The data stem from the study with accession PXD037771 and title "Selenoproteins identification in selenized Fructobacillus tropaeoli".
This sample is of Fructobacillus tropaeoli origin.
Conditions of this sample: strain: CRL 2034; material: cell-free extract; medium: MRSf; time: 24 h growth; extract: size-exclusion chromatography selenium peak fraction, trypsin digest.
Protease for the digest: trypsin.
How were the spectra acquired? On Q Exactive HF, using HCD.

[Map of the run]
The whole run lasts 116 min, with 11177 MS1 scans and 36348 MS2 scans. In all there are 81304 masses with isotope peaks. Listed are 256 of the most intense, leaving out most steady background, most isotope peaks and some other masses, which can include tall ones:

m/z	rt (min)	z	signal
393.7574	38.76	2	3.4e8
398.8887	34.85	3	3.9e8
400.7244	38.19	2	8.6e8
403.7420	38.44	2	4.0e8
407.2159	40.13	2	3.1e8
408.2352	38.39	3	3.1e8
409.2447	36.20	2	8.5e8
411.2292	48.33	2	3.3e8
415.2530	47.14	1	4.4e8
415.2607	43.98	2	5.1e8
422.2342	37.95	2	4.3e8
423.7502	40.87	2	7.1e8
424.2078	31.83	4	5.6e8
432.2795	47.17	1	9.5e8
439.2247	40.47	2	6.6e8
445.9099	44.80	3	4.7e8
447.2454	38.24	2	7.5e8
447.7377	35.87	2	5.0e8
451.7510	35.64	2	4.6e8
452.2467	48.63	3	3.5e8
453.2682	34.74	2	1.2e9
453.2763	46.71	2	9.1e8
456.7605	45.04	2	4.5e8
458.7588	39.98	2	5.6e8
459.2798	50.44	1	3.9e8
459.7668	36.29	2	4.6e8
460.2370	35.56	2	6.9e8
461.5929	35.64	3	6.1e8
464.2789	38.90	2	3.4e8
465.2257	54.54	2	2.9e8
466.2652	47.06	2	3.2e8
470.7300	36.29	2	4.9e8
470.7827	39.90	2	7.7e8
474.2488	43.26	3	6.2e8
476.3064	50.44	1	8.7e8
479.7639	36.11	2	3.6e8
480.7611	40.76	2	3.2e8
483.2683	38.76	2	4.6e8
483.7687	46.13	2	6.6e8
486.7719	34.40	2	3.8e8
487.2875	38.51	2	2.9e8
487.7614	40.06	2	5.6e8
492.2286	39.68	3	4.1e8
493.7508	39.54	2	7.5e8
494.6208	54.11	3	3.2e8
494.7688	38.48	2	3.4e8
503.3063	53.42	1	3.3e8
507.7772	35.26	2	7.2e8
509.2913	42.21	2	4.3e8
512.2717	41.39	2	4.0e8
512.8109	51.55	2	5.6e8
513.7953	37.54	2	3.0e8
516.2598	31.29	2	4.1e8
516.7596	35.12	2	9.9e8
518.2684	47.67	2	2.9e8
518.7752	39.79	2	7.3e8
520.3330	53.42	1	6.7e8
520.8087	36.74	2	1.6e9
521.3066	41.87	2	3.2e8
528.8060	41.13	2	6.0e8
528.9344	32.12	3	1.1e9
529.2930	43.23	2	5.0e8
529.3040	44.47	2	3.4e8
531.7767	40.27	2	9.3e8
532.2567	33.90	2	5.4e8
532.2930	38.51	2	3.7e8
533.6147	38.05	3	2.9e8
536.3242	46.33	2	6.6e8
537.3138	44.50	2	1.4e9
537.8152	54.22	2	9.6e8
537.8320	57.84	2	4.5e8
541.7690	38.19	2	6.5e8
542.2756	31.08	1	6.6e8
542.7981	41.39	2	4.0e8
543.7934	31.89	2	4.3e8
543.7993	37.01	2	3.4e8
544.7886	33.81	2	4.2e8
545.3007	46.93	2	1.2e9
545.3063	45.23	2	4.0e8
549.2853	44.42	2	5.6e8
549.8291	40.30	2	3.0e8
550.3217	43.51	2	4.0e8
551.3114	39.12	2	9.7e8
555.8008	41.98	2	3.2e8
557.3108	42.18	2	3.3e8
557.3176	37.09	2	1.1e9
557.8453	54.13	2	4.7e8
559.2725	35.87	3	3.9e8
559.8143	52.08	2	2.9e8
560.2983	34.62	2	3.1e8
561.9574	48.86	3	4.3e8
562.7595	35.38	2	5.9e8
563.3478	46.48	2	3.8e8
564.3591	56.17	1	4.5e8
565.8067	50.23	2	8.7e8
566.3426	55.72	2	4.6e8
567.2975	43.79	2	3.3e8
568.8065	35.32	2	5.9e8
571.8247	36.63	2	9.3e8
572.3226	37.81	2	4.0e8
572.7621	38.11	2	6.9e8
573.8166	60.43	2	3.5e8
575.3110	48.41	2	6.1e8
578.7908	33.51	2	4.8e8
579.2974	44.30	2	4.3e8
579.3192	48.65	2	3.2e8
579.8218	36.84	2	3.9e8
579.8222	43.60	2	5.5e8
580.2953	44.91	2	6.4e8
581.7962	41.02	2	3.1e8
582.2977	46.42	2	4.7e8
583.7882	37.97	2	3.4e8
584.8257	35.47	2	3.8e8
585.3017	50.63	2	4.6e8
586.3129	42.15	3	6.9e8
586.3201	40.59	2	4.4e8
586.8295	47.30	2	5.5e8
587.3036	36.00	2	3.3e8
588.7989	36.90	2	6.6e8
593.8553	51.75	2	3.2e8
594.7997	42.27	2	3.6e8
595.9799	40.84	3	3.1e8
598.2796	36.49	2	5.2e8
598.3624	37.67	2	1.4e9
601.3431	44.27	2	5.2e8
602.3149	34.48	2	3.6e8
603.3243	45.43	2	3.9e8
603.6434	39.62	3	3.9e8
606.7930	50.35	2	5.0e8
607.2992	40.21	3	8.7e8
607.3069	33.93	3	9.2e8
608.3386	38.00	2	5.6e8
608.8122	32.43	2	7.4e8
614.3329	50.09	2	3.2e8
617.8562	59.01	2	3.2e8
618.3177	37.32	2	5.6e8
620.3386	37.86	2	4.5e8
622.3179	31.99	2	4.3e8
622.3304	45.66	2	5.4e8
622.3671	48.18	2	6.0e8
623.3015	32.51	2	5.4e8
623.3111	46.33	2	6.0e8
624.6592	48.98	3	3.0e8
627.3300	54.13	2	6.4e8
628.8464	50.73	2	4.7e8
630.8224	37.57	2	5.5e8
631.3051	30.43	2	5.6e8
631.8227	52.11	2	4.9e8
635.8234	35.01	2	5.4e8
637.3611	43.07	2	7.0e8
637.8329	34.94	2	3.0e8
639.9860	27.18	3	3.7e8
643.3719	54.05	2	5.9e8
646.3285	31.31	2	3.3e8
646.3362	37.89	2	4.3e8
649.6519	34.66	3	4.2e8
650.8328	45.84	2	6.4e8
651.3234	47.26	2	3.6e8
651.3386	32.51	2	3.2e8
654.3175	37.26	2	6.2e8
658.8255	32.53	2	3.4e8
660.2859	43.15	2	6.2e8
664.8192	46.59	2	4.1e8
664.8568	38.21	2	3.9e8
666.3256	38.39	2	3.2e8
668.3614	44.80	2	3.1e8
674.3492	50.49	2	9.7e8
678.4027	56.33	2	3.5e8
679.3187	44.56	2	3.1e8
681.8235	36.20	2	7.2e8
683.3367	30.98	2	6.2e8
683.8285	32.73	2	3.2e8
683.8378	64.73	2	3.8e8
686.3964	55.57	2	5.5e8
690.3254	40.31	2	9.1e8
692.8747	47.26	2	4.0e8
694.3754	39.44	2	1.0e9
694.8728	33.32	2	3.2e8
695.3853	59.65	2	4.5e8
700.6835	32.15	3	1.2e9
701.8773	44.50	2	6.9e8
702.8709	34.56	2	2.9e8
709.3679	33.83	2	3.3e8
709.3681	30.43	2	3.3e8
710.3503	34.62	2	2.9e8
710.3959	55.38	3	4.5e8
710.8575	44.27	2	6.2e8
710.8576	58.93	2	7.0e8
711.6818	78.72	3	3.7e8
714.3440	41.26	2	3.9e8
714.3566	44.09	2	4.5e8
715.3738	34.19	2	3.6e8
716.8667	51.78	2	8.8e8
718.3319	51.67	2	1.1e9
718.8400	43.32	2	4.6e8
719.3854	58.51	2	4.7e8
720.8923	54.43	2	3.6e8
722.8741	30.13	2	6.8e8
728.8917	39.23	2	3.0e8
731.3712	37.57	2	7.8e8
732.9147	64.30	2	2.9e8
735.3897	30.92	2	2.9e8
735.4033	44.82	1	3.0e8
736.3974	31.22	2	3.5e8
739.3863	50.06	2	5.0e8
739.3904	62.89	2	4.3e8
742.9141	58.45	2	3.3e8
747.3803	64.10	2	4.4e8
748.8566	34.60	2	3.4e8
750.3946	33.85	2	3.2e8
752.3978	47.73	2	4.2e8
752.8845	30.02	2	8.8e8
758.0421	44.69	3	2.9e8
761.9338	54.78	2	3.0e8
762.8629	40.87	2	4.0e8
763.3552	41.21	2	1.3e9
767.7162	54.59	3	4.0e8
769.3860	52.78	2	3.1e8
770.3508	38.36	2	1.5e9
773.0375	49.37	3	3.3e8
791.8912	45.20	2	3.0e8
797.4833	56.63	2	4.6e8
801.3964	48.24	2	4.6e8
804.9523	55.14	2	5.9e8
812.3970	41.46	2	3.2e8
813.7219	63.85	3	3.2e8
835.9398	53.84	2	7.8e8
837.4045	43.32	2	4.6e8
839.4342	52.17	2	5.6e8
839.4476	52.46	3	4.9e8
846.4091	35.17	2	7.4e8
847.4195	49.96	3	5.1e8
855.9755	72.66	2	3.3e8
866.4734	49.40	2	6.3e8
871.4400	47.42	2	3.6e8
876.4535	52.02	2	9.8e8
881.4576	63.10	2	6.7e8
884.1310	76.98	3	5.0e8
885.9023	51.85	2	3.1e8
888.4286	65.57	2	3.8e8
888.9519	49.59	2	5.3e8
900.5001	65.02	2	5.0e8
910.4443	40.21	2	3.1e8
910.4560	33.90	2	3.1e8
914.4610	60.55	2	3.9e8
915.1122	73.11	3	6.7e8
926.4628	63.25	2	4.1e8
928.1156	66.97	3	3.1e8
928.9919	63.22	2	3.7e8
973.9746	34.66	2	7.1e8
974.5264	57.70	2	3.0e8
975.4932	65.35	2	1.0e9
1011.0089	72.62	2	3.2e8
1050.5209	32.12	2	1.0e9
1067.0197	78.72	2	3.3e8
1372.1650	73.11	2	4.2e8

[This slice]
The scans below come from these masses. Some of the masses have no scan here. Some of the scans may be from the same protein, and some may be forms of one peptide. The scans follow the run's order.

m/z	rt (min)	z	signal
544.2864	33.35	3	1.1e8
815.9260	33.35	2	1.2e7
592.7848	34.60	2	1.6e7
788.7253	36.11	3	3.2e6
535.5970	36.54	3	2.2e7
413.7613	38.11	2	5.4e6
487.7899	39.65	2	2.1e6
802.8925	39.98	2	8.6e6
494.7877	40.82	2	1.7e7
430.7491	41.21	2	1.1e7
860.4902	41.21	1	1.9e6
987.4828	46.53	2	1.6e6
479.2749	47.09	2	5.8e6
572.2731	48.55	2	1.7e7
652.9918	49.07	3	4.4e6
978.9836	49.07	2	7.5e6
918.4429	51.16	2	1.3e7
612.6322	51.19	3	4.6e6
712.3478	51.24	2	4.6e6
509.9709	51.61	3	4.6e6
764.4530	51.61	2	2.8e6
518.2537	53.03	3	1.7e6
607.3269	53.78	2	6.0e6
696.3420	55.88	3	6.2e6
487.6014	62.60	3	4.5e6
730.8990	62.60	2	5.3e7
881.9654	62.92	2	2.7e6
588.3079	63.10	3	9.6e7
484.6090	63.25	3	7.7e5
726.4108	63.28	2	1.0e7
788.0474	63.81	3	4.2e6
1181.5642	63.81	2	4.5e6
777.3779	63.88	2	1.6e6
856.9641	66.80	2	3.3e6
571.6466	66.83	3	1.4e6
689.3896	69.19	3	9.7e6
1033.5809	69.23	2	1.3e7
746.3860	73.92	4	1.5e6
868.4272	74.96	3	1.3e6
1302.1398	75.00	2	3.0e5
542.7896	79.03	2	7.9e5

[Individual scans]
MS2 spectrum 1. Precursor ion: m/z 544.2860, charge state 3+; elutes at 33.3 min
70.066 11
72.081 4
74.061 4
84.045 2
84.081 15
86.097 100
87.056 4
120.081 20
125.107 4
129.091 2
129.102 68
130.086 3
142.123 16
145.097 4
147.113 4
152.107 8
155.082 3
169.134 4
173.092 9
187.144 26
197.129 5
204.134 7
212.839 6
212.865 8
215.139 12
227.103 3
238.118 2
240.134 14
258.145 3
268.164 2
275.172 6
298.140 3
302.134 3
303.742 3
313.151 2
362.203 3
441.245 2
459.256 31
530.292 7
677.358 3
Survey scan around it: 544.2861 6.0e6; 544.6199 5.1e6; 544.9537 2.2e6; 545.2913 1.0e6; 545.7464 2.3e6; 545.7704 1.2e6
Peak assignments: Imm-L/I (86.097); y1-H2O (129.102); y5 (459.256); a2 (187.144); Imm-F (120.081); Imm-K-NH3 (84.081); b2 (215.139); Imm-P (70.066); y4-NH3²⁺ (173.092); y6 (530.292); y2 (204.134); y3 (275.172); b2-H2O (197.129); y1 (147.113); y1²⁺ (74.061); Imm-N (87.056); PE internal (227.103); TAE internal (302.134); y4 (362.203); PEA internal (298.140); y1-NH3 (130.086); y7 (677.358); y3-NH3 (258.145); Imm-E-H2O (84.045); y5-H2O (441.245); PSAG internal (313.151); b3-H2O (268.164)
Proposed peptide: LTAEKPEANFAPSAGK (prob. 99%)
Protein: biotin carboxylase (FTRO_0041150, A0A3F3H192)

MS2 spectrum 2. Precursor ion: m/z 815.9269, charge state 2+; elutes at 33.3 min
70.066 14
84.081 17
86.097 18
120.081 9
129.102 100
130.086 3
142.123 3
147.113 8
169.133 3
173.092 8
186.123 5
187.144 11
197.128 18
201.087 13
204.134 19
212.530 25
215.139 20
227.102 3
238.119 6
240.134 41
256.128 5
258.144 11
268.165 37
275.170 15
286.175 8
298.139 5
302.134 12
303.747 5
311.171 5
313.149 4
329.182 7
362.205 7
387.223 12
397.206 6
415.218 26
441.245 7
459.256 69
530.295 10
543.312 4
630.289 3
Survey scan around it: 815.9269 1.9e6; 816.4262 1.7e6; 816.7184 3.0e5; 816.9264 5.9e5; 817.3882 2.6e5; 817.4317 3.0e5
Same neutral mass as scan 1, in a different charge state and at about the same time. The peaks in common include scan 1's b2, y1, y2, y3, y4, y5 and y6.
Peak assignments: y1-H2O (129.102); y5 (459.256); b3-H2O (268.165); b4 (415.218); b2 (215.139); y2 (204.134); b2-H2O (197.128); Imm-L/I (86.097); Imm-K-NH3 (84.081); y3 (275.170); Imm-P (70.066); AE internal (201.087); a4 (387.223); TAE internal (302.134); y3-NH3 (258.144); a2 (187.144); y6 (530.295); Imm-F (120.081); b3 (286.175); TA internal (173.092); y1 (147.113); y5-H2O (441.245); y4 (362.205); AEK internal (329.182); APS-H2O internal (238.119); b4-H2O (397.206); APS internal (256.128); y2-H2O (186.123); PEA internal (298.139); AEK-H2O internal (311.171); PSAG internal (313.149); b5 (543.312); y1-NH3 (130.086); PE internal (227.102); PEANFA internal (630.289)
Proposed peptide: LTAEKPEANFAPSAGK (prob. 99%)
Protein: biotin carboxylase (FTRO_0041150, A0A3F3H192)

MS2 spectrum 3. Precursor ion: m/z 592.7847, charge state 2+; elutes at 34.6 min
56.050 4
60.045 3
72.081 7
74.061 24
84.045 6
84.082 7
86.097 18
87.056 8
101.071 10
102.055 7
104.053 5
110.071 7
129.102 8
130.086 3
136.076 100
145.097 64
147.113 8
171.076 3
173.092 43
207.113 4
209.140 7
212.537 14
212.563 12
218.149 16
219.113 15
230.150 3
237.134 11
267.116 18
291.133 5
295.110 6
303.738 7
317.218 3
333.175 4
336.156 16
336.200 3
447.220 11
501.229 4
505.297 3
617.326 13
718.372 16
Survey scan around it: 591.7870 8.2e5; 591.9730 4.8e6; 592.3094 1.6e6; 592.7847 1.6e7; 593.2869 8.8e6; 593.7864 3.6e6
Peak assignments: Imm-Y (136.076); a2 (145.097); b2 (173.092); a1 (74.061); Imm-L/I (86.097); YM-CO internal (267.116); y7 (718.372); y2 (218.149); b3 (336.156); y6 (617.326); y4 (447.220); y1 (147.113); y1-H2O (129.102); Imm-N (87.056); Imm-K-NH3 (84.082); YM internal (295.110); Imm-M (104.053); y3 (333.175); y1-NH3 (130.086)
Proposed peptide: TAYMTGINDAK (prob. 99%)
Protein: 3-hydroxyacyl-[acyl-carrier-protein] dehydratase FabZ (fabZ, A0A3F3H1A5)

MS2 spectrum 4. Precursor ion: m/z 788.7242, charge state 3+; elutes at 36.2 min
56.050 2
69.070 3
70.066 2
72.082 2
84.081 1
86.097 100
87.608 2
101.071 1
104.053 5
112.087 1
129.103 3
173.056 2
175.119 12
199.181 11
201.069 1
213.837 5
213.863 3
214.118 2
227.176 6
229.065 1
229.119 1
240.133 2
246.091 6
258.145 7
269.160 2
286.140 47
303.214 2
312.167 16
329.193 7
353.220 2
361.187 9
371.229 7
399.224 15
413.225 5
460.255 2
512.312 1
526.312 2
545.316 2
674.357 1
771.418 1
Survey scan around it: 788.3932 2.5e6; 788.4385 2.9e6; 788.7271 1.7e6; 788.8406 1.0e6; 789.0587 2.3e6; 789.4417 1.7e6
Peak assignments: none
Proposed peptide: unknown

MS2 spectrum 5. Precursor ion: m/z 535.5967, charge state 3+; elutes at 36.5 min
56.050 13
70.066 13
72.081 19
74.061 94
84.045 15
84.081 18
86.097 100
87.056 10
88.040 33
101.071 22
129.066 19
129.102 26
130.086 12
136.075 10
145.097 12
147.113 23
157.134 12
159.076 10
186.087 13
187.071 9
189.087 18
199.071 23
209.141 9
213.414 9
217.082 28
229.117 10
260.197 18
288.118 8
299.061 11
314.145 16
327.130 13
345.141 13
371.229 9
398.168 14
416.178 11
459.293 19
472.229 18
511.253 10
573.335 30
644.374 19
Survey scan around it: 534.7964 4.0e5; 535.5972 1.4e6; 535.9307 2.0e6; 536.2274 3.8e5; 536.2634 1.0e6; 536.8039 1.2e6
Peak assignments: Imm-L/I (86.097); y1²⁺ (74.061); Imm-D (88.040); y6 (573.335); b2 (217.082); y1-H2O (129.102); b2-H2O (199.071); y1 (147.113); Imm-Q (101.071); Imm-V (72.081); a2 (189.087); Imm-K-NH3 (84.081); Imm-E-H2O (84.045); AN internal (186.087); y1-NH3 (130.086); DQAT internal (416.178); Imm-N (87.056); DA-CO internal (159.076); DA internal (187.071); y4-NH3 (371.229)
Proposed peptide: SEDADQATTIANAVAK (prob. 60%) or none of these (prob. 40%)
Protein: Capsular polysaccharide biosynthesis protein CpsC (R53137_KAKDMLNK_00119, A0ABN9YM48), if the peptide is right

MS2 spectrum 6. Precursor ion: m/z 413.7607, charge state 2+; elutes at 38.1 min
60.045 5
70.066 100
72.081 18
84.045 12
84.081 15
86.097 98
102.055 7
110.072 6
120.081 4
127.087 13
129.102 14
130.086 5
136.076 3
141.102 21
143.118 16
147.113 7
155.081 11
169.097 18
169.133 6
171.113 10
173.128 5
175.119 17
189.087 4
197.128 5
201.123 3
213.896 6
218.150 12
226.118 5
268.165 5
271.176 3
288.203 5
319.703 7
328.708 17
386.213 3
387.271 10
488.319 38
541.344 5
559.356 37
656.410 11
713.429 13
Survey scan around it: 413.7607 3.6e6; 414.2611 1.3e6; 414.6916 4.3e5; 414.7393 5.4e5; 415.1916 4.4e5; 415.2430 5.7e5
Peak assignments: Imm-P (70.066); Imm-L/I (86.097); y4 (488.319); y5 (559.356); PA-CO internal (141.102); Imm-V (72.081); PA internal (169.097); y6²⁺ (328.708); y1 (175.119); a2 (143.118); GP-CO internal (127.087); y7 (713.429); y6 (656.410); GP internal (155.081); y3 (387.271); b2 (171.113); y6-H2O²⁺ (319.703); TV-CO internal (173.128); b3 (268.165); y5-H2O (541.344); GPA internal (226.118); y2 (288.203); y2-NH3 (271.176); TV internal (201.123)
Proposed peptide: LGPATVIR (prob. 99%)
Protein: 3 (R53137_KAKDMLNK_00846, A0ABM9MUU0)

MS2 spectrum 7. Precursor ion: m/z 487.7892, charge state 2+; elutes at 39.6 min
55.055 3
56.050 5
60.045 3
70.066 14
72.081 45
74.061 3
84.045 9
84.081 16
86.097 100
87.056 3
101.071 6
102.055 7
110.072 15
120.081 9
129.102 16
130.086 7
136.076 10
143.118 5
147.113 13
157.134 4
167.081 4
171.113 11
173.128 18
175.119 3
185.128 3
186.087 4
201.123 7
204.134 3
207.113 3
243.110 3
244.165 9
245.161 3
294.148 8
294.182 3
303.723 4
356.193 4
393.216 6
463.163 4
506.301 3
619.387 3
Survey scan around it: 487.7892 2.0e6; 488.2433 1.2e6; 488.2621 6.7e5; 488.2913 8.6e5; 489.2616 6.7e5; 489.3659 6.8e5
Peak assignments: Imm-L/I (86.097); Imm-V (72.081); y1-H2O (129.102); Imm-K-NH3 (84.081); y1 (147.113); b2 (171.113); Imm-Q-NH3 (84.045); y2 (294.148); y1-NH3 (130.086); Imm-Q (101.071); y3 (393.216); a2 (143.118); b4 (356.193); GQ internal (186.087); y4 (506.301); y5 (619.387); GGQ internal (243.110)
Proposed peptide: LGGQLLVM(+15.99)K (prob. 99%)
Protein: Ribosomal RNA small subunit methyltransferase G (gidB, A0A3F3H1J6)

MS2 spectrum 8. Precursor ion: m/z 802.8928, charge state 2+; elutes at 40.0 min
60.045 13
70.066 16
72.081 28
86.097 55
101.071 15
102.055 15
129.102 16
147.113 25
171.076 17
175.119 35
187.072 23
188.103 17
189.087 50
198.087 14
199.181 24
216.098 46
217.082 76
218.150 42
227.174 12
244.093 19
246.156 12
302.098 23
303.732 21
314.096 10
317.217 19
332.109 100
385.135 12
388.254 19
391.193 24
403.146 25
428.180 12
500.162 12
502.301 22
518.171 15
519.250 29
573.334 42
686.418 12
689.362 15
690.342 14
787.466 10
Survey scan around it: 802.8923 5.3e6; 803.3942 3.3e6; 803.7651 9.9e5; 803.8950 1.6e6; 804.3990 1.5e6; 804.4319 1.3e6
Peak assignments: b3 (332.109); b2 (217.082); Imm-L/I (86.097); a2 (189.087); DQ-CO internal (216.098); y6 (573.334); y2 (218.150); Imm-V (72.081); y1 (147.113); b4 (403.146); DA internal (187.072); DAD internal (302.098); y5 (502.301); y3 (317.217); DQ internal (244.093); y4 (388.254); y1-H2O (129.102); Imm-E (102.055); b5 (518.171); Imm-Q (101.071); a1 (60.045); y7 (686.418); b4-H2O (385.135); b5-H2O (500.162); y8 (787.466); b3-H2O (314.096)
Proposed peptide: SEDADQATTIANAVAK (prob. 99%)
Protein: Capsular polysaccharide biosynthesis protein CpsC (R53137_KAKDMLNK_00119, A0ABN9YM48)

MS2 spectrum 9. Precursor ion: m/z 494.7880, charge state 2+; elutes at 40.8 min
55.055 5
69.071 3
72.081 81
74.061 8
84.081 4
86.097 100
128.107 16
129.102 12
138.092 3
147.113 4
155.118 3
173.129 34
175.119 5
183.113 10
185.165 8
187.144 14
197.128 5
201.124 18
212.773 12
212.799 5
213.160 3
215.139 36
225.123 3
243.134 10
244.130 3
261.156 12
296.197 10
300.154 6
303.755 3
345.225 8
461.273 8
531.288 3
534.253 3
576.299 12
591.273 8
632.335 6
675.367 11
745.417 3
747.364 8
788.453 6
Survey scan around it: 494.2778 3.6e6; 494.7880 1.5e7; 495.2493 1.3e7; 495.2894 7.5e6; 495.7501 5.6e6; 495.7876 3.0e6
Peak assignments: Imm-L/I (86.097); Imm-V (72.081); TL internal (215.139); a2 (173.129); b2 (201.124); TL-CO internal (187.144); y1-H2O (129.102); y5 (576.299); y2 (261.156); y6 (675.367); b3-H2O (296.197); b2-H2O (183.113); y4 (461.273); Imm-T (74.061); LV-CO internal (185.165); y7 (788.453); TL-H2O internal (197.128); y1 (147.113); Imm-K-NH3 (84.081); y2-NH3 (244.130); LV internal (213.160)
Proposed peptide: VTLVDSLNK (prob. 99%)
Protein: Ribosomal RNA small subunit methyltransferase G (gidB, A0A3F3H1J6)

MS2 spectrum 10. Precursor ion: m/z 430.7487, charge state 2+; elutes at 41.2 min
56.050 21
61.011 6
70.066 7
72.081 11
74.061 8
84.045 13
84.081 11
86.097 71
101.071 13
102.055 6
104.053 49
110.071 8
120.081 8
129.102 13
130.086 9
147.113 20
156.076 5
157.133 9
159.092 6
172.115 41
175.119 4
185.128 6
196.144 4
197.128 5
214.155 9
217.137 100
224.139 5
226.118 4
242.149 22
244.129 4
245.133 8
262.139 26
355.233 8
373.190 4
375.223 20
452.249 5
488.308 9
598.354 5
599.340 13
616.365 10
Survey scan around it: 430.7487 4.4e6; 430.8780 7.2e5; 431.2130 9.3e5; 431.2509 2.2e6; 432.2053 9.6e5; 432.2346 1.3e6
Peak assignments: a2 (217.137); Imm-L/I (86.097); Imm-M (104.053); y2 (262.139); IQ internal (242.149); y3 (375.223); y1 (147.113); y1-H2O (129.102); Imm-Q-NH3 (84.045); Imm-Q (101.071); y5-NH3 (599.340); Imm-K-NH3 (84.081); y5 (616.365); y1-NH3 (130.086); y4 (488.308); IQ-CO internal (214.155); IQI internal (355.233); b2 (245.133); y5-H2O (598.354); b3 (373.190); y2-H2O (244.129)
Proposed peptide: MIQIIDK (prob. 99%)
Protein: Ribosomal RNA small subunit methyltransferase G (gidB, A0A3F3H1J6)

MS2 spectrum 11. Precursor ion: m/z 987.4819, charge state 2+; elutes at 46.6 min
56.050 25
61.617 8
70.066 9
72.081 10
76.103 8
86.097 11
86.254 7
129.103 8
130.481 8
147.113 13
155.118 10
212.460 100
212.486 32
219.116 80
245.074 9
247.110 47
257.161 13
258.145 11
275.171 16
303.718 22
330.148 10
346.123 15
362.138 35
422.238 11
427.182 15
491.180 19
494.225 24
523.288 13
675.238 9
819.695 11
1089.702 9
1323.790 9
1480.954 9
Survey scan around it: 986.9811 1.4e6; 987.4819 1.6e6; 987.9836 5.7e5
Peak assignments: a2 (219.116); b2 (247.110); b3 (362.138); b4 (491.180); y2 (275.171); DET internal (346.123); b4-CH4SO (427.182); y4 (523.288); y1 (147.113); y2-H2O (257.161); Imm-L/I (86.097); y2-NH3 (258.145); y3 (422.238); Imm-V (72.081); y1-H2O (129.103)
Proposed peptide: M(+15.99)VDETSLVGVSTSQTFQK at M+1 (prob. 90%)
Protein: biotin carboxylase (FTRO_0041150, A0A3F3H192)

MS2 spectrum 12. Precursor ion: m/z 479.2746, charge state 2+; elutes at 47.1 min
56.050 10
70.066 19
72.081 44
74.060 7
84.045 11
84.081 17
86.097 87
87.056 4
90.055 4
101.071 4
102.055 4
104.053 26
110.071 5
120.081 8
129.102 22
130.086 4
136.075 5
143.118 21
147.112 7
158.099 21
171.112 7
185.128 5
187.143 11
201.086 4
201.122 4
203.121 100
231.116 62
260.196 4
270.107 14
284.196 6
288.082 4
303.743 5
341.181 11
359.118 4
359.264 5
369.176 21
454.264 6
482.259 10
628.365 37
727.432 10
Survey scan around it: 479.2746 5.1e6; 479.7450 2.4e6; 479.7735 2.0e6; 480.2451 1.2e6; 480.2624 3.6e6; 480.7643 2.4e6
Peak assignments: a2 (203.121); Imm-L/I (86.097); b2 (231.116); Imm-V (72.081); y6 (628.365); Imm-M (104.053); y1-H2O (129.102); VPGD internal (369.176); Imm-P (70.066); Imm-K-NH3 (84.081); PGD internal (270.107); y7 (727.432); PGDVL internal (482.259); y1 (147.112); y3 (359.264); y1-NH3 (130.086); y2 (260.196)
Proposed peptide: MVVPGDVLK (prob. 99%)
Protein: 3-hydroxyacyl-[acyl-carrier-protein] dehydratase FabZ (fabZ, A0A3F3H1A5)

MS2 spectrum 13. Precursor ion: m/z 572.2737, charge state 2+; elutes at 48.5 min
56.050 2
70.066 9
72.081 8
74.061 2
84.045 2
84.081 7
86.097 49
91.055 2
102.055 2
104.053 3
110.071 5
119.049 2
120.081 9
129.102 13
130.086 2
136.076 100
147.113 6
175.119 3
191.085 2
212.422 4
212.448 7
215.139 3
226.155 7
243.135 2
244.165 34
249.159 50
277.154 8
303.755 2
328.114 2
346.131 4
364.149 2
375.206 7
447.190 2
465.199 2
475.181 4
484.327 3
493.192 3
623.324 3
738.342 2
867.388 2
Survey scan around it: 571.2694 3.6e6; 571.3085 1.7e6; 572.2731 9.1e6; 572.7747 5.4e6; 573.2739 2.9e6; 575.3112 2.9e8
Peak assignments: Imm-Y (136.076); a2 (249.159); Imm-L/I (86.097); y2 (244.165); y1-H2O (129.102); Imm-F (120.081); Imm-P (70.066); b2 (277.154); Imm-K-NH3 (84.081); y2-H2O (226.155); y3 (375.206); y1 (147.113); LE-CO internal (215.139); Imm-M (104.053); y5 (623.324); EDTF internal (493.192); Imm-E (102.055); Imm-T (74.061); DTF internal (364.149); y1-NH3 (130.086); LE internal (243.135); Imm-E-H2O (84.045); y7 (867.388); y6 (738.342)
Proposed peptide: YLEDTFMPK (prob. 99%)
Protein: biotin carboxylase (FTRO_0041150, A0A3F3H192)

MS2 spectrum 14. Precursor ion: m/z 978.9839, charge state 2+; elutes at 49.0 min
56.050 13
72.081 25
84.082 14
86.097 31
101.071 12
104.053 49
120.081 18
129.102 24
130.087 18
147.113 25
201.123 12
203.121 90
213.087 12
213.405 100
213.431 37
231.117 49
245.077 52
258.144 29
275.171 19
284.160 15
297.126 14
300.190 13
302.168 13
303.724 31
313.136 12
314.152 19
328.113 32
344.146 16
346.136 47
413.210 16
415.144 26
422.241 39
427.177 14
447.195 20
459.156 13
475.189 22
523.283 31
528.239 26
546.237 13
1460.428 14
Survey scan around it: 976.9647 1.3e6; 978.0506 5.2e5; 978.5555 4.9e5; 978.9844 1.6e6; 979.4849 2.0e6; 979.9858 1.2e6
Peak assignments: a2 (203.121); DE internal (245.077); b2 (231.117); Imm-M (104.053); b3 (346.136); y3 (422.241); Imm-L/I (86.097); y4 (523.283); y2-NH3 (258.144); Imm-V (72.081); y1 (147.113); y1-H2O (129.102); b4 (475.189); y2 (275.171); y1-NH3 (130.087); Imm-F (120.081); VDE internal (344.146); Imm-K-NH3 (84.082); SLV internal (300.190); SL internal (201.123); Imm-Q (101.071)
Proposed peptide: MVDETSLVGVSTSQTFQK (prob. 90%)
Protein: biotin carboxylase (FTRO_0041150, A0A3F3H192)

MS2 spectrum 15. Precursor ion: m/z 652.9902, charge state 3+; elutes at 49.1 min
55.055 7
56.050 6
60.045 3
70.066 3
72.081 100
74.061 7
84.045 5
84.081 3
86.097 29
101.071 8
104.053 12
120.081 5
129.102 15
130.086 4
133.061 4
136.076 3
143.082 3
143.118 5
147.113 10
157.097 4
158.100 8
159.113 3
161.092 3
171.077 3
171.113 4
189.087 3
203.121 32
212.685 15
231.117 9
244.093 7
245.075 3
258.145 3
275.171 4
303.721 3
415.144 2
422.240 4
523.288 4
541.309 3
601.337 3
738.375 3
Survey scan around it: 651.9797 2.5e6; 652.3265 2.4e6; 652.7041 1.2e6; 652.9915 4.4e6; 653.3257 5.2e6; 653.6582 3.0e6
Same neutral mass as scan 14, at another charge and at about the same time. Shared peaks include scan 14's b2, y1, y2, y3 and y4.
Peak assignments: Imm-V (72.081); a2 (203.121); Imm-L/I (86.097); y1-H2O (129.102); Imm-M (104.053); y1 (147.113); b2 (231.117); Imm-Q (101.071); y1²⁺ (74.061); Imm-F (120.081); Imm-E-H2O (84.045); VG internal (157.097); y4 (523.288); y2 (275.171); y3 (422.240); y1-NH3 (130.086); Imm-S (60.045); Imm-K-NH3 (84.081); y6 (738.375); y2-NH3 (258.145); TS-H2O internal (171.077); TS-CO internal (161.092); TS internal (189.087); DE internal (245.075)
Proposed peptide: MVDETSLVGVSTSQTFQK (prob. 90%)
Protein: biotin carboxylase (FTRO_0041150, A0A3F3H192)

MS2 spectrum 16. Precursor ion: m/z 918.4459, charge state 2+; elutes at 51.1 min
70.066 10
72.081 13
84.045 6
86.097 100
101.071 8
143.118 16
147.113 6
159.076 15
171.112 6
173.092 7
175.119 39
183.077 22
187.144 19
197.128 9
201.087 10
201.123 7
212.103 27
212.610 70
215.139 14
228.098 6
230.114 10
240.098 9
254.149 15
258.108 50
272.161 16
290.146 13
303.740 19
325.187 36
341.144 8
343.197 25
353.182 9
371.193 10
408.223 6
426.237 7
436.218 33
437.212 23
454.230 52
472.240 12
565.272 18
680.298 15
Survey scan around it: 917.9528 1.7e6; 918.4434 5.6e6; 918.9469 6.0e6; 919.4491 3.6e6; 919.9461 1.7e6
Peak assignments: Imm-L/I (86.097); b5-H2O (454.230); b3 (258.108); y1 (175.119); a4 (343.197); y3 (437.212); b2-H2O (183.077); LT-CO internal (187.144); y4 (565.272); GLT internal (272.161); GL-CO internal (143.118); GLT-H2O internal (254.149); y5 (680.298); LT internal (215.139); y2 (290.146); b5 (472.240); b2 (201.087); a3 (230.114); b4 (371.193); b3-H2O (240.098); LT-H2O internal (197.128); b4-H2O (353.182); Imm-Q (101.071); a2 (173.092); LS internal (201.123); GL internal (171.112); Imm-E-H2O (84.045)
Proposed peptide: EAGLTLSDQQIDQFDR (prob. 99%)
Protein: Ribosomal RNA small subunit methyltransferase G (gidB, A0A3F3H1J6)

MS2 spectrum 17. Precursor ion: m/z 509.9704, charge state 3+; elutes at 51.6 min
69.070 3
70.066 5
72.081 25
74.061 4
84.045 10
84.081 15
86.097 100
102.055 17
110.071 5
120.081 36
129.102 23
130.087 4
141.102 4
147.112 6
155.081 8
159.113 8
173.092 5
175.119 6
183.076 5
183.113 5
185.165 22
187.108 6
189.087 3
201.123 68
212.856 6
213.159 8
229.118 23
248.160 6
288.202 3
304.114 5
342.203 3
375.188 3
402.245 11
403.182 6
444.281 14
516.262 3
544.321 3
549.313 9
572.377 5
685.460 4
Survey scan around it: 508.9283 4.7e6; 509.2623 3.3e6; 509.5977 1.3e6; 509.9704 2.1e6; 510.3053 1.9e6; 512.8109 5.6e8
Peak assignments: Imm-L/I (86.097); a2 (201.123); Imm-V (72.081); y1-H2O (129.102); b2 (229.118); IV-CO internal (185.165); Imm-K-NH3 (84.081); y4 (444.281); IV internal (213.159); VS-CO internal (159.113); VS internal (187.108); y1 (147.112); VSTD internal (403.182); y2 (248.160); y5 (572.377); Imm-P (70.066); STD internal (304.114); y6 (685.460); y1-NH3 (130.087); y1²⁺ (74.061); y10²⁺ (544.321); b3 (342.203); ST internal (189.087)
Proposed peptide: DLIVSTDVLKPVTK (prob. 99%)
Protein: Capsular polysaccharide biosynthesis protein CpsC (R53137_KAKDMLNK_00119, A0ABN9YM48)

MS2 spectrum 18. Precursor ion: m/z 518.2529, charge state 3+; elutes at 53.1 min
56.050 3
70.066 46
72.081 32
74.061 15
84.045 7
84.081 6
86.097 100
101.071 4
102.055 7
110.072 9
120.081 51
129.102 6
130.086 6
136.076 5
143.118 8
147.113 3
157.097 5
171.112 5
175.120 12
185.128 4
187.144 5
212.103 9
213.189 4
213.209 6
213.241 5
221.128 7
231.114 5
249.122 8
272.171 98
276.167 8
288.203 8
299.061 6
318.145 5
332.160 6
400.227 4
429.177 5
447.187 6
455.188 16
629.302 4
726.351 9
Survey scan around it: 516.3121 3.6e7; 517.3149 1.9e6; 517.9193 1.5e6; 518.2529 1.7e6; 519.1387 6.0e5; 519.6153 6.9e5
Peak assignments: Imm-L/I (86.097); y2 (272.171); Imm-F (120.081); Imm-P (70.066); PNQD internal (455.188); Imm-T (74.061); y1 (175.120); y6 (726.351); PN internal (212.103); y4-H2O²⁺ (249.122); Imm-E-H2O (84.045); a1 (102.055); b4-H2O (447.187); y5 (629.302); Imm-Q (101.071)
Proposed peptide: ESFTFTLPNQDPR at M+1 (prob. 30%) or none of these (prob. 70%)
Protein: Ribosomal RNA small subunit methyltransferase G (gidB, A0A3F3H1J6), if the peptide is right

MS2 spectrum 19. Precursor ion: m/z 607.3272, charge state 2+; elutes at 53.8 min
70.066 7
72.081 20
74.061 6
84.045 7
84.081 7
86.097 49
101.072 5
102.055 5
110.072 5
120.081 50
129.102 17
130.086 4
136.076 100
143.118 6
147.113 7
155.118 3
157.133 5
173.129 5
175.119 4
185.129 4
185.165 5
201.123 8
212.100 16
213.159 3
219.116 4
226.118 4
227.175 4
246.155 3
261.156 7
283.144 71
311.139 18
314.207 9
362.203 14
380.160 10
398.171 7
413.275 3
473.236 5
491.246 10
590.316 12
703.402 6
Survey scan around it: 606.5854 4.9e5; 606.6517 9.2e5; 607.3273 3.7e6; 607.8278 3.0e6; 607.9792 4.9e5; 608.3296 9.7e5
Peak assignments: Imm-Y (136.076); a2 (283.144); Imm-F (120.081); Imm-L/I (86.097); Imm-V (72.081); b2 (311.139); y1-H2O (129.102); y3 (362.203); y5 (590.316); y4 (491.246); b3-H2O (380.160); SLL internal (314.207); SL internal (201.123); y1 (147.113); y2 (261.156); Imm-K-NH3 (84.081); b3 (398.171); Imm-E-H2O (84.045); y6 (703.402); Imm-T (74.061); SL-CO internal (173.129); Imm-E (102.055); y4-H2O (473.236); LV-CO internal (185.165); y1-NH3 (130.086); LL internal (227.175); LV internal (213.159); SLLV internal (413.275)
Proposed peptide: YFSLLVETNK (prob. 99%)
Protein: Ribosomal RNA small subunit methyltransferase G (gidB, A0A3F3H1J6)

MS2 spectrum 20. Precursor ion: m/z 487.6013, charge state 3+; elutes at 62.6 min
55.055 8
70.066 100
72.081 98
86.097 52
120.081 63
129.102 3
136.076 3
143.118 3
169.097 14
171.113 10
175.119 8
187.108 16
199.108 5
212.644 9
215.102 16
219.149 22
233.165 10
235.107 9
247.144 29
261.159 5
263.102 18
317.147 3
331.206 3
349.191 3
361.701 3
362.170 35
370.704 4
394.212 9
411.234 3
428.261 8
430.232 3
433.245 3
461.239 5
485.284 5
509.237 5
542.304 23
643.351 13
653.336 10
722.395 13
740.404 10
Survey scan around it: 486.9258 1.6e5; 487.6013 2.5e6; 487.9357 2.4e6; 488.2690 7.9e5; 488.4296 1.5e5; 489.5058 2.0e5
Peak assignments: Imm-P (70.066); Imm-V (72.081); Imm-F (120.081); Imm-L/I (86.097); b3 (362.170); FV internal (247.144); y6 (542.304); FV-CO internal (219.149); DF internal (263.102); a2 (187.108); b2 (215.102); y7 (643.351); y8-H2O (722.395); PT-CO internal (171.113); y8 (740.404); FL-CO internal (233.165); DF-CO internal (235.107); FVF internal (394.212); y4 (428.261); y1 (175.119); PT internal (199.108); DFVF internal (509.237); FL internal (261.159); b4 (461.239); y5 (485.284); y8²⁺ (370.704); y4-NH3 (411.234); y3 (331.206); a4 (433.245); y8-H2O²⁺ (361.701)
Proposed peptide: VDFVFLPTGGPGVR (prob. 99%)
Protein: biotin carboxylase (FTRO_0041150, A0A3F3H192)

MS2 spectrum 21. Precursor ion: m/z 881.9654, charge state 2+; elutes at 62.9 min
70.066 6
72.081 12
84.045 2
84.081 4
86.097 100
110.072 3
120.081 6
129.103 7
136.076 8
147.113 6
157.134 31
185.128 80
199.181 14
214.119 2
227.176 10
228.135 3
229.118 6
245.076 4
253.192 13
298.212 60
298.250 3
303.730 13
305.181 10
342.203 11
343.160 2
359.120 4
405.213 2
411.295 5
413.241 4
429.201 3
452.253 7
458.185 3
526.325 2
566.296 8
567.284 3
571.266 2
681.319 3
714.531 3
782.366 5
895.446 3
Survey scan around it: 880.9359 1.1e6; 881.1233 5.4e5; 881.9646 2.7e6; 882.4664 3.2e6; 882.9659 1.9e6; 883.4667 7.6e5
Peak assignments: Imm-L/I (86.097); b2 (185.128); b3 (298.212); a2 (157.134); LL-CO internal (199.181); Imm-V (72.081); LLD internal (342.203); y3 (305.181); LL internal (227.176); y5 (566.296); y1-H2O (129.103); y4 (452.253); Imm-F (120.081); y1 (147.113); LD internal (229.118); y7 (782.366); b4 (411.295); Imm-K-NH3 (84.081); DEN internal (359.120); DE internal (245.076); y6 (681.319); DENV internal (458.185); y8 (895.446); Imm-E-H2O (84.045); NV internal (214.119); ENV internal (343.160); b5 (526.325)
Proposed peptide: ALLLDENVLTDNFGTK (prob. 99%)
Protein: biotin carboxylase (FTRO_0041150, A0A3F3H192)

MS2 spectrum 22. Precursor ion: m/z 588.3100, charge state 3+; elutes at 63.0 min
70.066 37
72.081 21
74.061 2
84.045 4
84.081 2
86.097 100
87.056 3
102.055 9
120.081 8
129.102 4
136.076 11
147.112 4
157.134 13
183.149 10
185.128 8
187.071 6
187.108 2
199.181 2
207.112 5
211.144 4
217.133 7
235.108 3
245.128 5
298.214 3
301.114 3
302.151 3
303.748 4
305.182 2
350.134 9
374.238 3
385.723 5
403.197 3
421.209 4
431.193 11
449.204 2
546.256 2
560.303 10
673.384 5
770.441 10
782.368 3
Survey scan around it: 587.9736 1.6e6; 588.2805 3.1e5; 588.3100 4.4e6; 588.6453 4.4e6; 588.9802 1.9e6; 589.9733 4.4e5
Peak assignments: Imm-L/I (86.097); Imm-P (70.066); Imm-V (72.081); Imm-Y (136.076); b4-H2O (431.193); y7 (770.441); LP-CO internal (183.149); y5 (560.303); Imm-E (102.055); b3 (350.134); Imm-F (120.081); PF-CO internal (217.133); AD internal (187.071); y7²⁺ (385.723); y6 (673.384); a2 (207.112); PF internal (245.128); LP internal (211.144); y1 (147.112); y1-H2O (129.102); a4 (421.209); Imm-E-H2O (84.045); b2 (235.108); Imm-N (87.056); PFG internal (302.151); y3 (374.238); GEN internal (301.114); b4 (449.204); Imm-K-NH3 (84.081); y1²⁺ (74.061); b5 (546.256)
Proposed peptide: YADVPFGELPLGENLK at M+1 (prob. 90%)
Protein: 2,3-bisphosphoglycerate-dependent phosphoglycerate mutase (gpmA, A0A3F3HHC1)

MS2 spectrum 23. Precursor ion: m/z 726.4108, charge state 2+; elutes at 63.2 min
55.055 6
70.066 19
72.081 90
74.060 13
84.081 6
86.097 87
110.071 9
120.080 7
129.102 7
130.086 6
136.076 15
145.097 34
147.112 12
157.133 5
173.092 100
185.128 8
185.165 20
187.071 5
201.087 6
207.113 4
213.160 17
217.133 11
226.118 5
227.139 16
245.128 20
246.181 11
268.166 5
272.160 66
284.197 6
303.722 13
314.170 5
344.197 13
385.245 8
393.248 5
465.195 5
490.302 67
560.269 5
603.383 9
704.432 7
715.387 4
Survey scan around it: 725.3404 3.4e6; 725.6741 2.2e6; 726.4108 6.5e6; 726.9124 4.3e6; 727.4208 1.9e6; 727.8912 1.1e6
Peak assignments: b2 (173.092); Imm-V (72.081); Imm-L/I (86.097); y4 (490.302); b3 (272.160); a2 (145.097); VL-CO internal (185.165); PF internal (245.128); Imm-P (70.066); VL internal (213.160); Imm-Y (136.076); PFV internal (344.197); a1 (74.060); y1 (147.112); PF-CO internal (217.133); y2 (246.181); y5 (603.383); b4 (385.245); LA internal (185.128); y6 (704.432); Imm-F (120.080); y1-H2O (129.102); y1-NH3 (130.086); Imm-K-NH3 (84.081); AVL internal (284.197); AE internal (201.087); LAE internal (314.170); y3 (393.248); LA-CO internal (157.133); AEYT internal (465.195)
Proposed peptide: TAVLAEYTLPFVK (prob. 99%)
Protein: Ribosomal RNA small subunit methyltransferase G (gidB, A0A3F3H1J6)

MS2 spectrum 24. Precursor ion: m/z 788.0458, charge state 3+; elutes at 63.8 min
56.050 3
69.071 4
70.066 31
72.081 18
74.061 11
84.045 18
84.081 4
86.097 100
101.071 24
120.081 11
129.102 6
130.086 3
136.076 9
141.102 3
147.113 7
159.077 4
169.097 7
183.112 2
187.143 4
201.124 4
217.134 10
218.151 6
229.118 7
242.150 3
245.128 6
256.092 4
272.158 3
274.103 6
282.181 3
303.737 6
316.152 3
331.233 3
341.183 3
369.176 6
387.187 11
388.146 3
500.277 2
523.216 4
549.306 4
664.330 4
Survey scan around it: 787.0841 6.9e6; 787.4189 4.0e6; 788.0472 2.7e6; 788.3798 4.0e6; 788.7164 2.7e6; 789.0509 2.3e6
Peak assignments: Imm-L/I (86.097); Imm-P (70.066); Imm-Q (101.071); Imm-Q-NH3 (84.045); Imm-F (120.081); y1²⁺ (74.061); b4 (387.187); PF-CO internal (217.134); Imm-Y (136.076); b2 (229.118); y1 (147.113); DSA internal (274.103); y1-H2O (129.102); b4-H2O (369.176); y2 (218.151); PF internal (245.128); DSA-H2O internal (256.092); y6 (664.330); SA internal (159.077); a2 (201.124); y5 (549.306); PFYD internal (523.216); Imm-K-NH3 (84.081); IQ internal (242.150); y1-NH3 (130.086); b3 (316.152); y3 (331.233); NGDT internal (388.146); SAL internal (272.158); b5 (500.277)
Proposed peptide: IDSALYNGDTIQPFYDSMIAK (prob. 90%)
Protein: biotin carboxylase (FTRO_0041150, A0A3F3H192)

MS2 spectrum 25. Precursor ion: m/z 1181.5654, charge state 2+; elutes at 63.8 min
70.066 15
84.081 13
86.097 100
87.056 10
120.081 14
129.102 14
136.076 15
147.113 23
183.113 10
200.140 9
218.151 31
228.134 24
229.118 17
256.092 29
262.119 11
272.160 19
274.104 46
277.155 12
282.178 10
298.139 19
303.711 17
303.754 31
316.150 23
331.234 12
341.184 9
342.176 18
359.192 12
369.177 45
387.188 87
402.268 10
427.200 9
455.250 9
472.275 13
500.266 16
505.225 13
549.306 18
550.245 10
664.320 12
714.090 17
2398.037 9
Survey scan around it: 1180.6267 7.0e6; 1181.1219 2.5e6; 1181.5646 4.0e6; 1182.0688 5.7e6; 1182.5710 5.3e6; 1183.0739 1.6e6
The same neutral mass as scan 24, in a different charge state and at about the same time. Shared peaks include scan 24's b2, b3, b4, b5, y1, y2, y3 and y5.
Peak assignments: Imm-L/I (86.097); b4 (387.188); DSA internal (274.104); b4-H2O (369.177); y2 (218.151); DSA-H2O internal (256.092); b3 (316.150); y1 (147.113); SAL internal (272.160); b3-H2O (298.139); y5 (549.306); b2 (229.118); b5 (500.266); Imm-P (70.066); Imm-Y (136.076); y1-H2O (129.102); Imm-F (120.081); a5 (472.275); Imm-K-NH3 (84.081); LY internal (277.155); y3 (331.234); a4 (359.192); Imm-N (87.056); y2-H2O (200.140)
Proposed peptide: IDSALYNGDTIQPFYDSMIAK (prob. 90%)
Protein: biotin carboxylase (FTRO_0041150, A0A3F3H192)

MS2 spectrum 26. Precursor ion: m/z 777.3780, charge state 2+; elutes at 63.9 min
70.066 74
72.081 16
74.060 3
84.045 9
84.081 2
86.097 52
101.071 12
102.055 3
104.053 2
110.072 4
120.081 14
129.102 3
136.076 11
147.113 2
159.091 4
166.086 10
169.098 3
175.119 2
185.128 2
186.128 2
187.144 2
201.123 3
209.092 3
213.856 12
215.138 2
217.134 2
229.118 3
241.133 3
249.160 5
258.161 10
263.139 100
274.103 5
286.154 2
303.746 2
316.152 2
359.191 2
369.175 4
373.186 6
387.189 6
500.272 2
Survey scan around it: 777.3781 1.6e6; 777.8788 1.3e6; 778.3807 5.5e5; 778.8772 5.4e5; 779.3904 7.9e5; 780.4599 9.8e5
Relative to scan 24, the neutral mass is about 808.37 Da lighter. Recurring here: that scan's b2, b3, b4 and b5.
Peak assignments: y2 (263.139); Imm-P (70.066); Imm-L/I (86.097); Imm-F (120.081); Imm-Q (101.071); Imm-Y (136.076); y1 (166.086); Imm-Q-NH3 (84.045); b4 (387.189); y3-H2O (373.186); DSA internal (274.103); b4-H2O (369.175); b2 (229.118); Imm-T (74.060); a2 (201.123); AL internal (185.128); a4 (359.191); TI-CO internal (187.144); b5 (500.272); b3 (316.152); TI internal (215.138)
Proposed peptide: IDSALYNGDTIQPF (prob. 75%) or none of these (prob. 25%)
Protein: biotin carboxylase (FTRO_0041150, A0A3F3H192), if the peptide is right

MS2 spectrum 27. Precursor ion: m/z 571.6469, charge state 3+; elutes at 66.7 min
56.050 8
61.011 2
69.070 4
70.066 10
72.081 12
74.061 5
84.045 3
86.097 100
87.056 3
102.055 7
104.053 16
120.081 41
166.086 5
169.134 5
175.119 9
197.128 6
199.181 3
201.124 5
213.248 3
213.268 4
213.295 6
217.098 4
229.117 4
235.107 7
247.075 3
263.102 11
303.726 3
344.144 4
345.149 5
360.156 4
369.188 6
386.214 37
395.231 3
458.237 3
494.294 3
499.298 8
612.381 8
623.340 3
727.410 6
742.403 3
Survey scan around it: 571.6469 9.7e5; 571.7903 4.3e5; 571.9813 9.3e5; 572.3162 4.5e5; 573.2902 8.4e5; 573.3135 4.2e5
Peak assignments: Imm-L/I (86.097); y3 (386.214); Imm-M (104.053); Imm-V (72.081); Imm-P (70.066); y1 (175.119); y4 (499.298); y5 (612.381); Imm-E (102.055); y6 (727.410); y3-NH3 (369.188); b2 (197.128); Imm-T (74.061); DL-CO internal (201.124); a2 (169.134); DL internal (229.117); IMD internal (360.156); Imm-E-H2O (84.045); MD internal (247.075); b5-H2O (494.294); Imm-N (87.056); b7 (742.403)
Proposed peptide: PVLTTTEIMDLIPNR (prob. 99%)
Protein: 3-hydroxyacyl-[acyl-carrier-protein] dehydratase FabZ (fabZ, A0A3F3H1A5)

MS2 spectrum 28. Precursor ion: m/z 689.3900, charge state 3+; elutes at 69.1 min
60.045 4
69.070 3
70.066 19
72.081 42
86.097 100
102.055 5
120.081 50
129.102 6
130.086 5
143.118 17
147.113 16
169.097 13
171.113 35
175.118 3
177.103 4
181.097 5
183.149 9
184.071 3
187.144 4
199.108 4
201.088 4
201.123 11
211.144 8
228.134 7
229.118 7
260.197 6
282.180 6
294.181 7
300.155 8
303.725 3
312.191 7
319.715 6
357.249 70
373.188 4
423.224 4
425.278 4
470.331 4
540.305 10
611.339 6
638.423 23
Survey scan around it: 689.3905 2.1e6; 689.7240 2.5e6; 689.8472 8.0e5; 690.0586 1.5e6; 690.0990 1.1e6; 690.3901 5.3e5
Peak assignments: Imm-L/I (86.097); y3 (357.249); Imm-F (120.081); Imm-V (72.081); b2 (171.113); y6 (638.423); Imm-P (70.066); a2 (143.118); y1 (147.113); PA internal (169.097); ID-CO internal (201.123); PTLID internal (540.305); IP-CO internal (183.149); b3 (300.155); IP internal (211.144); ID internal (229.118); PTL internal (312.191); PTL-H2O internal (294.181); b6 (611.339); y1-H2O (129.102); PAI internal (282.180); y6²⁺ (319.715); y2 (260.197); Imm-E (102.055); PT-H2O internal (181.097); y1-NH3 (130.086); Imm-S (60.045); PTLI internal (425.278); y4 (470.331); PT internal (199.108); AGFP internal (373.188); AE internal (201.088)
Proposed peptide: VAEPTLIDIGSGAGFPAIPLK (prob. 90%)
Protein: Ribosomal RNA small subunit methyltransferase G (gidB, A0A3F3H1J6)

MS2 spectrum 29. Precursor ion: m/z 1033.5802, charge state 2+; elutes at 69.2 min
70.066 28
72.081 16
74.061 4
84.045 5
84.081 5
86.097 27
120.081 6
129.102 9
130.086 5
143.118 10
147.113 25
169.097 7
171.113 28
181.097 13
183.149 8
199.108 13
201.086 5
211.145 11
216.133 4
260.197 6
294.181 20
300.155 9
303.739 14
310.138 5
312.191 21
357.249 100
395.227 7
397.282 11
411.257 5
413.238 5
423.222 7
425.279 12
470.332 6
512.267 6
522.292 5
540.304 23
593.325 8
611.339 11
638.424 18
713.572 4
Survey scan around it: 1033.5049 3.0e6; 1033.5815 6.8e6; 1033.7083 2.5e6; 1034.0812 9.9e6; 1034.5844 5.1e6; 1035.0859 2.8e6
Same neutral mass as scan 28, in a different charge state and at about the same time. Recurring here: scan 28's b2, b3, b6, y1, y2, y3, y4 and y6.
Peak assignments: y3 (357.249); b2 (171.113); Imm-P (70.066); Imm-L/I (86.097); y1 (147.113); PTLID internal (540.304); PTL internal (312.191); PTL-H2O internal (294.181); y6 (638.424); Imm-V (72.081); PT-H2O internal (181.097); PT internal (199.108); IP internal (211.145); b6 (611.339); a2 (143.118); b3 (300.155); y1-H2O (129.102); IP-CO internal (183.149); b6-H2O (593.325); PA internal (169.097); y4 (470.332); Imm-F (120.081); y2 (260.197); Imm-E-H2O (84.045); Imm-K-NH3 (84.081); y1-NH3 (130.086); AE internal (201.086); Imm-T (74.061)
Proposed peptide: VAEPTLIDIGSGAGFPAIPLK (prob. 90%)
Protein: Ribosomal RNA small subunit methyltransferase G (gidB, A0A3F3H1J6)

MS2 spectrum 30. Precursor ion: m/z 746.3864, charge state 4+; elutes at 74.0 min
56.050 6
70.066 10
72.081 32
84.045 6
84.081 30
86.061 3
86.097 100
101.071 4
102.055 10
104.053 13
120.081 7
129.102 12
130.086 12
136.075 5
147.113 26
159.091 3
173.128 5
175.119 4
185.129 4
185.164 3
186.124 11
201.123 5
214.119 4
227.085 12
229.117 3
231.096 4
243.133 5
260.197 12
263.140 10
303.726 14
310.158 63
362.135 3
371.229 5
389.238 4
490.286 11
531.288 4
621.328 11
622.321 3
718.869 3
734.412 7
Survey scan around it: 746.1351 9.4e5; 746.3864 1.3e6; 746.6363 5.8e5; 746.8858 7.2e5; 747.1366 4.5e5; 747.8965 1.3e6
Peak assignments: none
Proposed peptide: none found

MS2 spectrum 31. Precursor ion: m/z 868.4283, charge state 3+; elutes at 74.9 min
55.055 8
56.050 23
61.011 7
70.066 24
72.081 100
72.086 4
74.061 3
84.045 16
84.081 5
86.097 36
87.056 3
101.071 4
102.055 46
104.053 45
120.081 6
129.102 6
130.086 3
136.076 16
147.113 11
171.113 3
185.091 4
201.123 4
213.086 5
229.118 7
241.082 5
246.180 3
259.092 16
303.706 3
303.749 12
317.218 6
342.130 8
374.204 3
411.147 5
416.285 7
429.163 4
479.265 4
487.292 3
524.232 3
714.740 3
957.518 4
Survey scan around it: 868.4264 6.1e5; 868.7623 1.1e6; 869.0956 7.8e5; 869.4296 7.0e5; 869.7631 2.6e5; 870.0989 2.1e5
Peak assignments: Imm-V (72.081); Imm-E (102.055); Imm-M (104.053); Imm-L/I (86.097); Imm-P (70.066); Imm-Y (136.076); EE internal (259.092); Imm-E-H2O (84.045); y1 (147.113); PDE internal (342.130); VE internal (229.118); y4 (416.285); y1-H2O (129.102); y3 (317.218); PD internal (213.086); Imm-K-NH3 (84.081); EE-H2O internal (241.082); SI internal (201.123); y9²⁺ (479.265); y9 (957.518); PDES internal (429.163); PD-CO internal (185.091); y2 (246.180); b4 (487.292); VA internal (171.113); y1-NH3 (130.086); y1²⁺ (74.061); b3 (374.204)
Proposed peptide: YPIIYMDYVEEMVPDESIVAVK (prob. 90%)
Protein: 3-hydroxyacyl-[acyl-carrier-protein] dehydratase FabZ (fabZ, A0A3F3H1A5)

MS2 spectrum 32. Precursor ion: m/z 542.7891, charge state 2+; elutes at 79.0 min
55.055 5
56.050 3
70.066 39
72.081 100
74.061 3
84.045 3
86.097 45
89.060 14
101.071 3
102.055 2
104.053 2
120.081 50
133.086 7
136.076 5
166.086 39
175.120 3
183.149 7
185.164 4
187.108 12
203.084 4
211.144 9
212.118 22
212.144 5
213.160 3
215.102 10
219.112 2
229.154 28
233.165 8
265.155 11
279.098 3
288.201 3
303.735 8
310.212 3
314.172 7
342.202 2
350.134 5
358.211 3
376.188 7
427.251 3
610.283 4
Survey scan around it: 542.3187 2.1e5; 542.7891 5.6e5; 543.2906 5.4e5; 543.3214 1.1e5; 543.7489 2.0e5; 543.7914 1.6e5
Peak assignments: none
Proposed peptide: no peptide assigned

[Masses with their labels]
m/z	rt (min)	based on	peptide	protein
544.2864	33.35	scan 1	LTAEKPEANFAPSAGK	biotin carboxylase (A0A3F3H192)
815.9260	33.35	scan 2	LTAEKPEANFAPSAGK	biotin carboxylase (A0A3F3H192)
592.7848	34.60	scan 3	TAYMTGINDAK	fabZ
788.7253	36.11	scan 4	unassigned	-
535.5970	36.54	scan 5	SEDADQATTIANAVAK (uncertain)	Capsular polysaccharide biosynthesis protein CpsC (A0ABN9YM48), if the peptide is right
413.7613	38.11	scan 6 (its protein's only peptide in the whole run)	LGPATVIR	3 (A0ABM9MUU0) (rests on one peptide)
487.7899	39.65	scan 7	LGGQLLVM(+15.99)K	gidB
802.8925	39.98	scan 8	SEDADQATTIANAVAK	Capsular polysaccharide biosynthesis protein CpsC (A0ABN9YM48)
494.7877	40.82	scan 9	VTLVDSLNK	gidB
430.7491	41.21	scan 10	MIQIIDK	gidB
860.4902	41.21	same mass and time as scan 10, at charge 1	MIQIIDK	gidB
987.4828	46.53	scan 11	M(+15.99)VDETSLVGVSTSQTFQK at M+1	biotin carboxylase (A0A3F3H192)
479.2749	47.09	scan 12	MVVPGDVLK	fabZ
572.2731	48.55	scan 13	YLEDTFMPK	biotin carboxylase (A0A3F3H192)
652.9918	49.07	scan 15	MVDETSLVGVSTSQTFQK	biotin carboxylase (A0A3F3H192)
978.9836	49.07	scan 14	MVDETSLVGVSTSQTFQK	biotin carboxylase (A0A3F3H192)
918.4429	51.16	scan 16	EAGLTLSDQQIDQFDR	gidB
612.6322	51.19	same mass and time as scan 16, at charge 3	EAGLTLSDQQIDQFDR	gidB
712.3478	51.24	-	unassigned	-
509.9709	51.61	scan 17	DLIVSTDVLKPVTK	Capsular polysaccharide biosynthesis protein CpsC (A0ABN9YM48)
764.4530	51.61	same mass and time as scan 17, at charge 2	DLIVSTDVLKPVTK	Capsular polysaccharide biosynthesis protein CpsC (A0ABN9YM48)
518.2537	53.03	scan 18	ESFTFTLPNQDPR at M+1 (only a guess)	gidB, if the peptide is right
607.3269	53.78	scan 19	YFSLLVETNK	gidB
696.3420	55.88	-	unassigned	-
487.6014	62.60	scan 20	VDFVFLPTGGPGVR	biotin carboxylase (A0A3F3H192)
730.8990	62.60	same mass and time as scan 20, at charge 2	VDFVFLPTGGPGVR	biotin carboxylase (A0A3F3H192)
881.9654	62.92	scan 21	ALLLDENVLTDNFGTK	biotin carboxylase (A0A3F3H192)
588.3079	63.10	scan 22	YADVPFGELPLGENLK at M+1	gpmA
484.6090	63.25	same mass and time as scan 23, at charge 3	TAVLAEYTLPFVK	gidB
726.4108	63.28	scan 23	TAVLAEYTLPFVK	gidB
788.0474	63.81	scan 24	IDSALYNGDTIQPFYDSMIAK	biotin carboxylase (A0A3F3H192)
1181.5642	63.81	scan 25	IDSALYNGDTIQPFYDSMIAK	biotin carboxylase (A0A3F3H192)
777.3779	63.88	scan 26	IDSALYNGDTIQPF (uncertain)	biotin carboxylase (A0A3F3H192), if the peptide is right
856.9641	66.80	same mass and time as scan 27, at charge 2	PVLTTTEIMDLIPNR	fabZ
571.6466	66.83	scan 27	PVLTTTEIMDLIPNR	fabZ
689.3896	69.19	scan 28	VAEPTLIDIGSGAGFPAIPLK	gidB
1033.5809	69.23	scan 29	VAEPTLIDIGSGAGFPAIPLK	gidB
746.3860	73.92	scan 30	unassigned	-
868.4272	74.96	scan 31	YPIIYMDYVEEMVPDESIVAVK	fabZ
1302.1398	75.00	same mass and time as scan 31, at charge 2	YPIIYMDYVEEMVPDESIVAVK	fabZ
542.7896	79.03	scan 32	unassigned	-

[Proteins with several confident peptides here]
- Scans 1, 2, 11, 13, 14, 15, 20, 21, 24 and 25: 6 peptides of biotin carboxylase (FTRO_0041150, A0A3F3H192). These scans cover residues 339-389 and 407-449 of its 460 residues. Scan 26 may belong here too.
- Scans 3, 12, 27 and 31: 4 peptides of 3-hydroxyacyl-[acyl-carrier-protein] dehydratase FabZ (fabZ, A0A3F3H1A5). These scans cover residues 2-38, 84-94 and 98-106 of its 147 residues.
- Scans 7, 9, 10, 16, 19, 23, 28 and 29: 7 peptides of Ribosomal RNA small subunit methyltransferase G (gidB, A0A3F3H1J6). These scans cover residues 14-39, 72-92, 100-108, 156-177 and 214-220 of its 240 residues. Scan 18 may belong here too.
- Scans 8 and 17: 2 peptides of Capsular polysaccharide biosynthesis protein CpsC (R53137_KAKDMLNK_00119, A0ABN9YM48). These scans cover residues 74-87 and 119-134 of its 208 residues. Scan 5 may belong here too.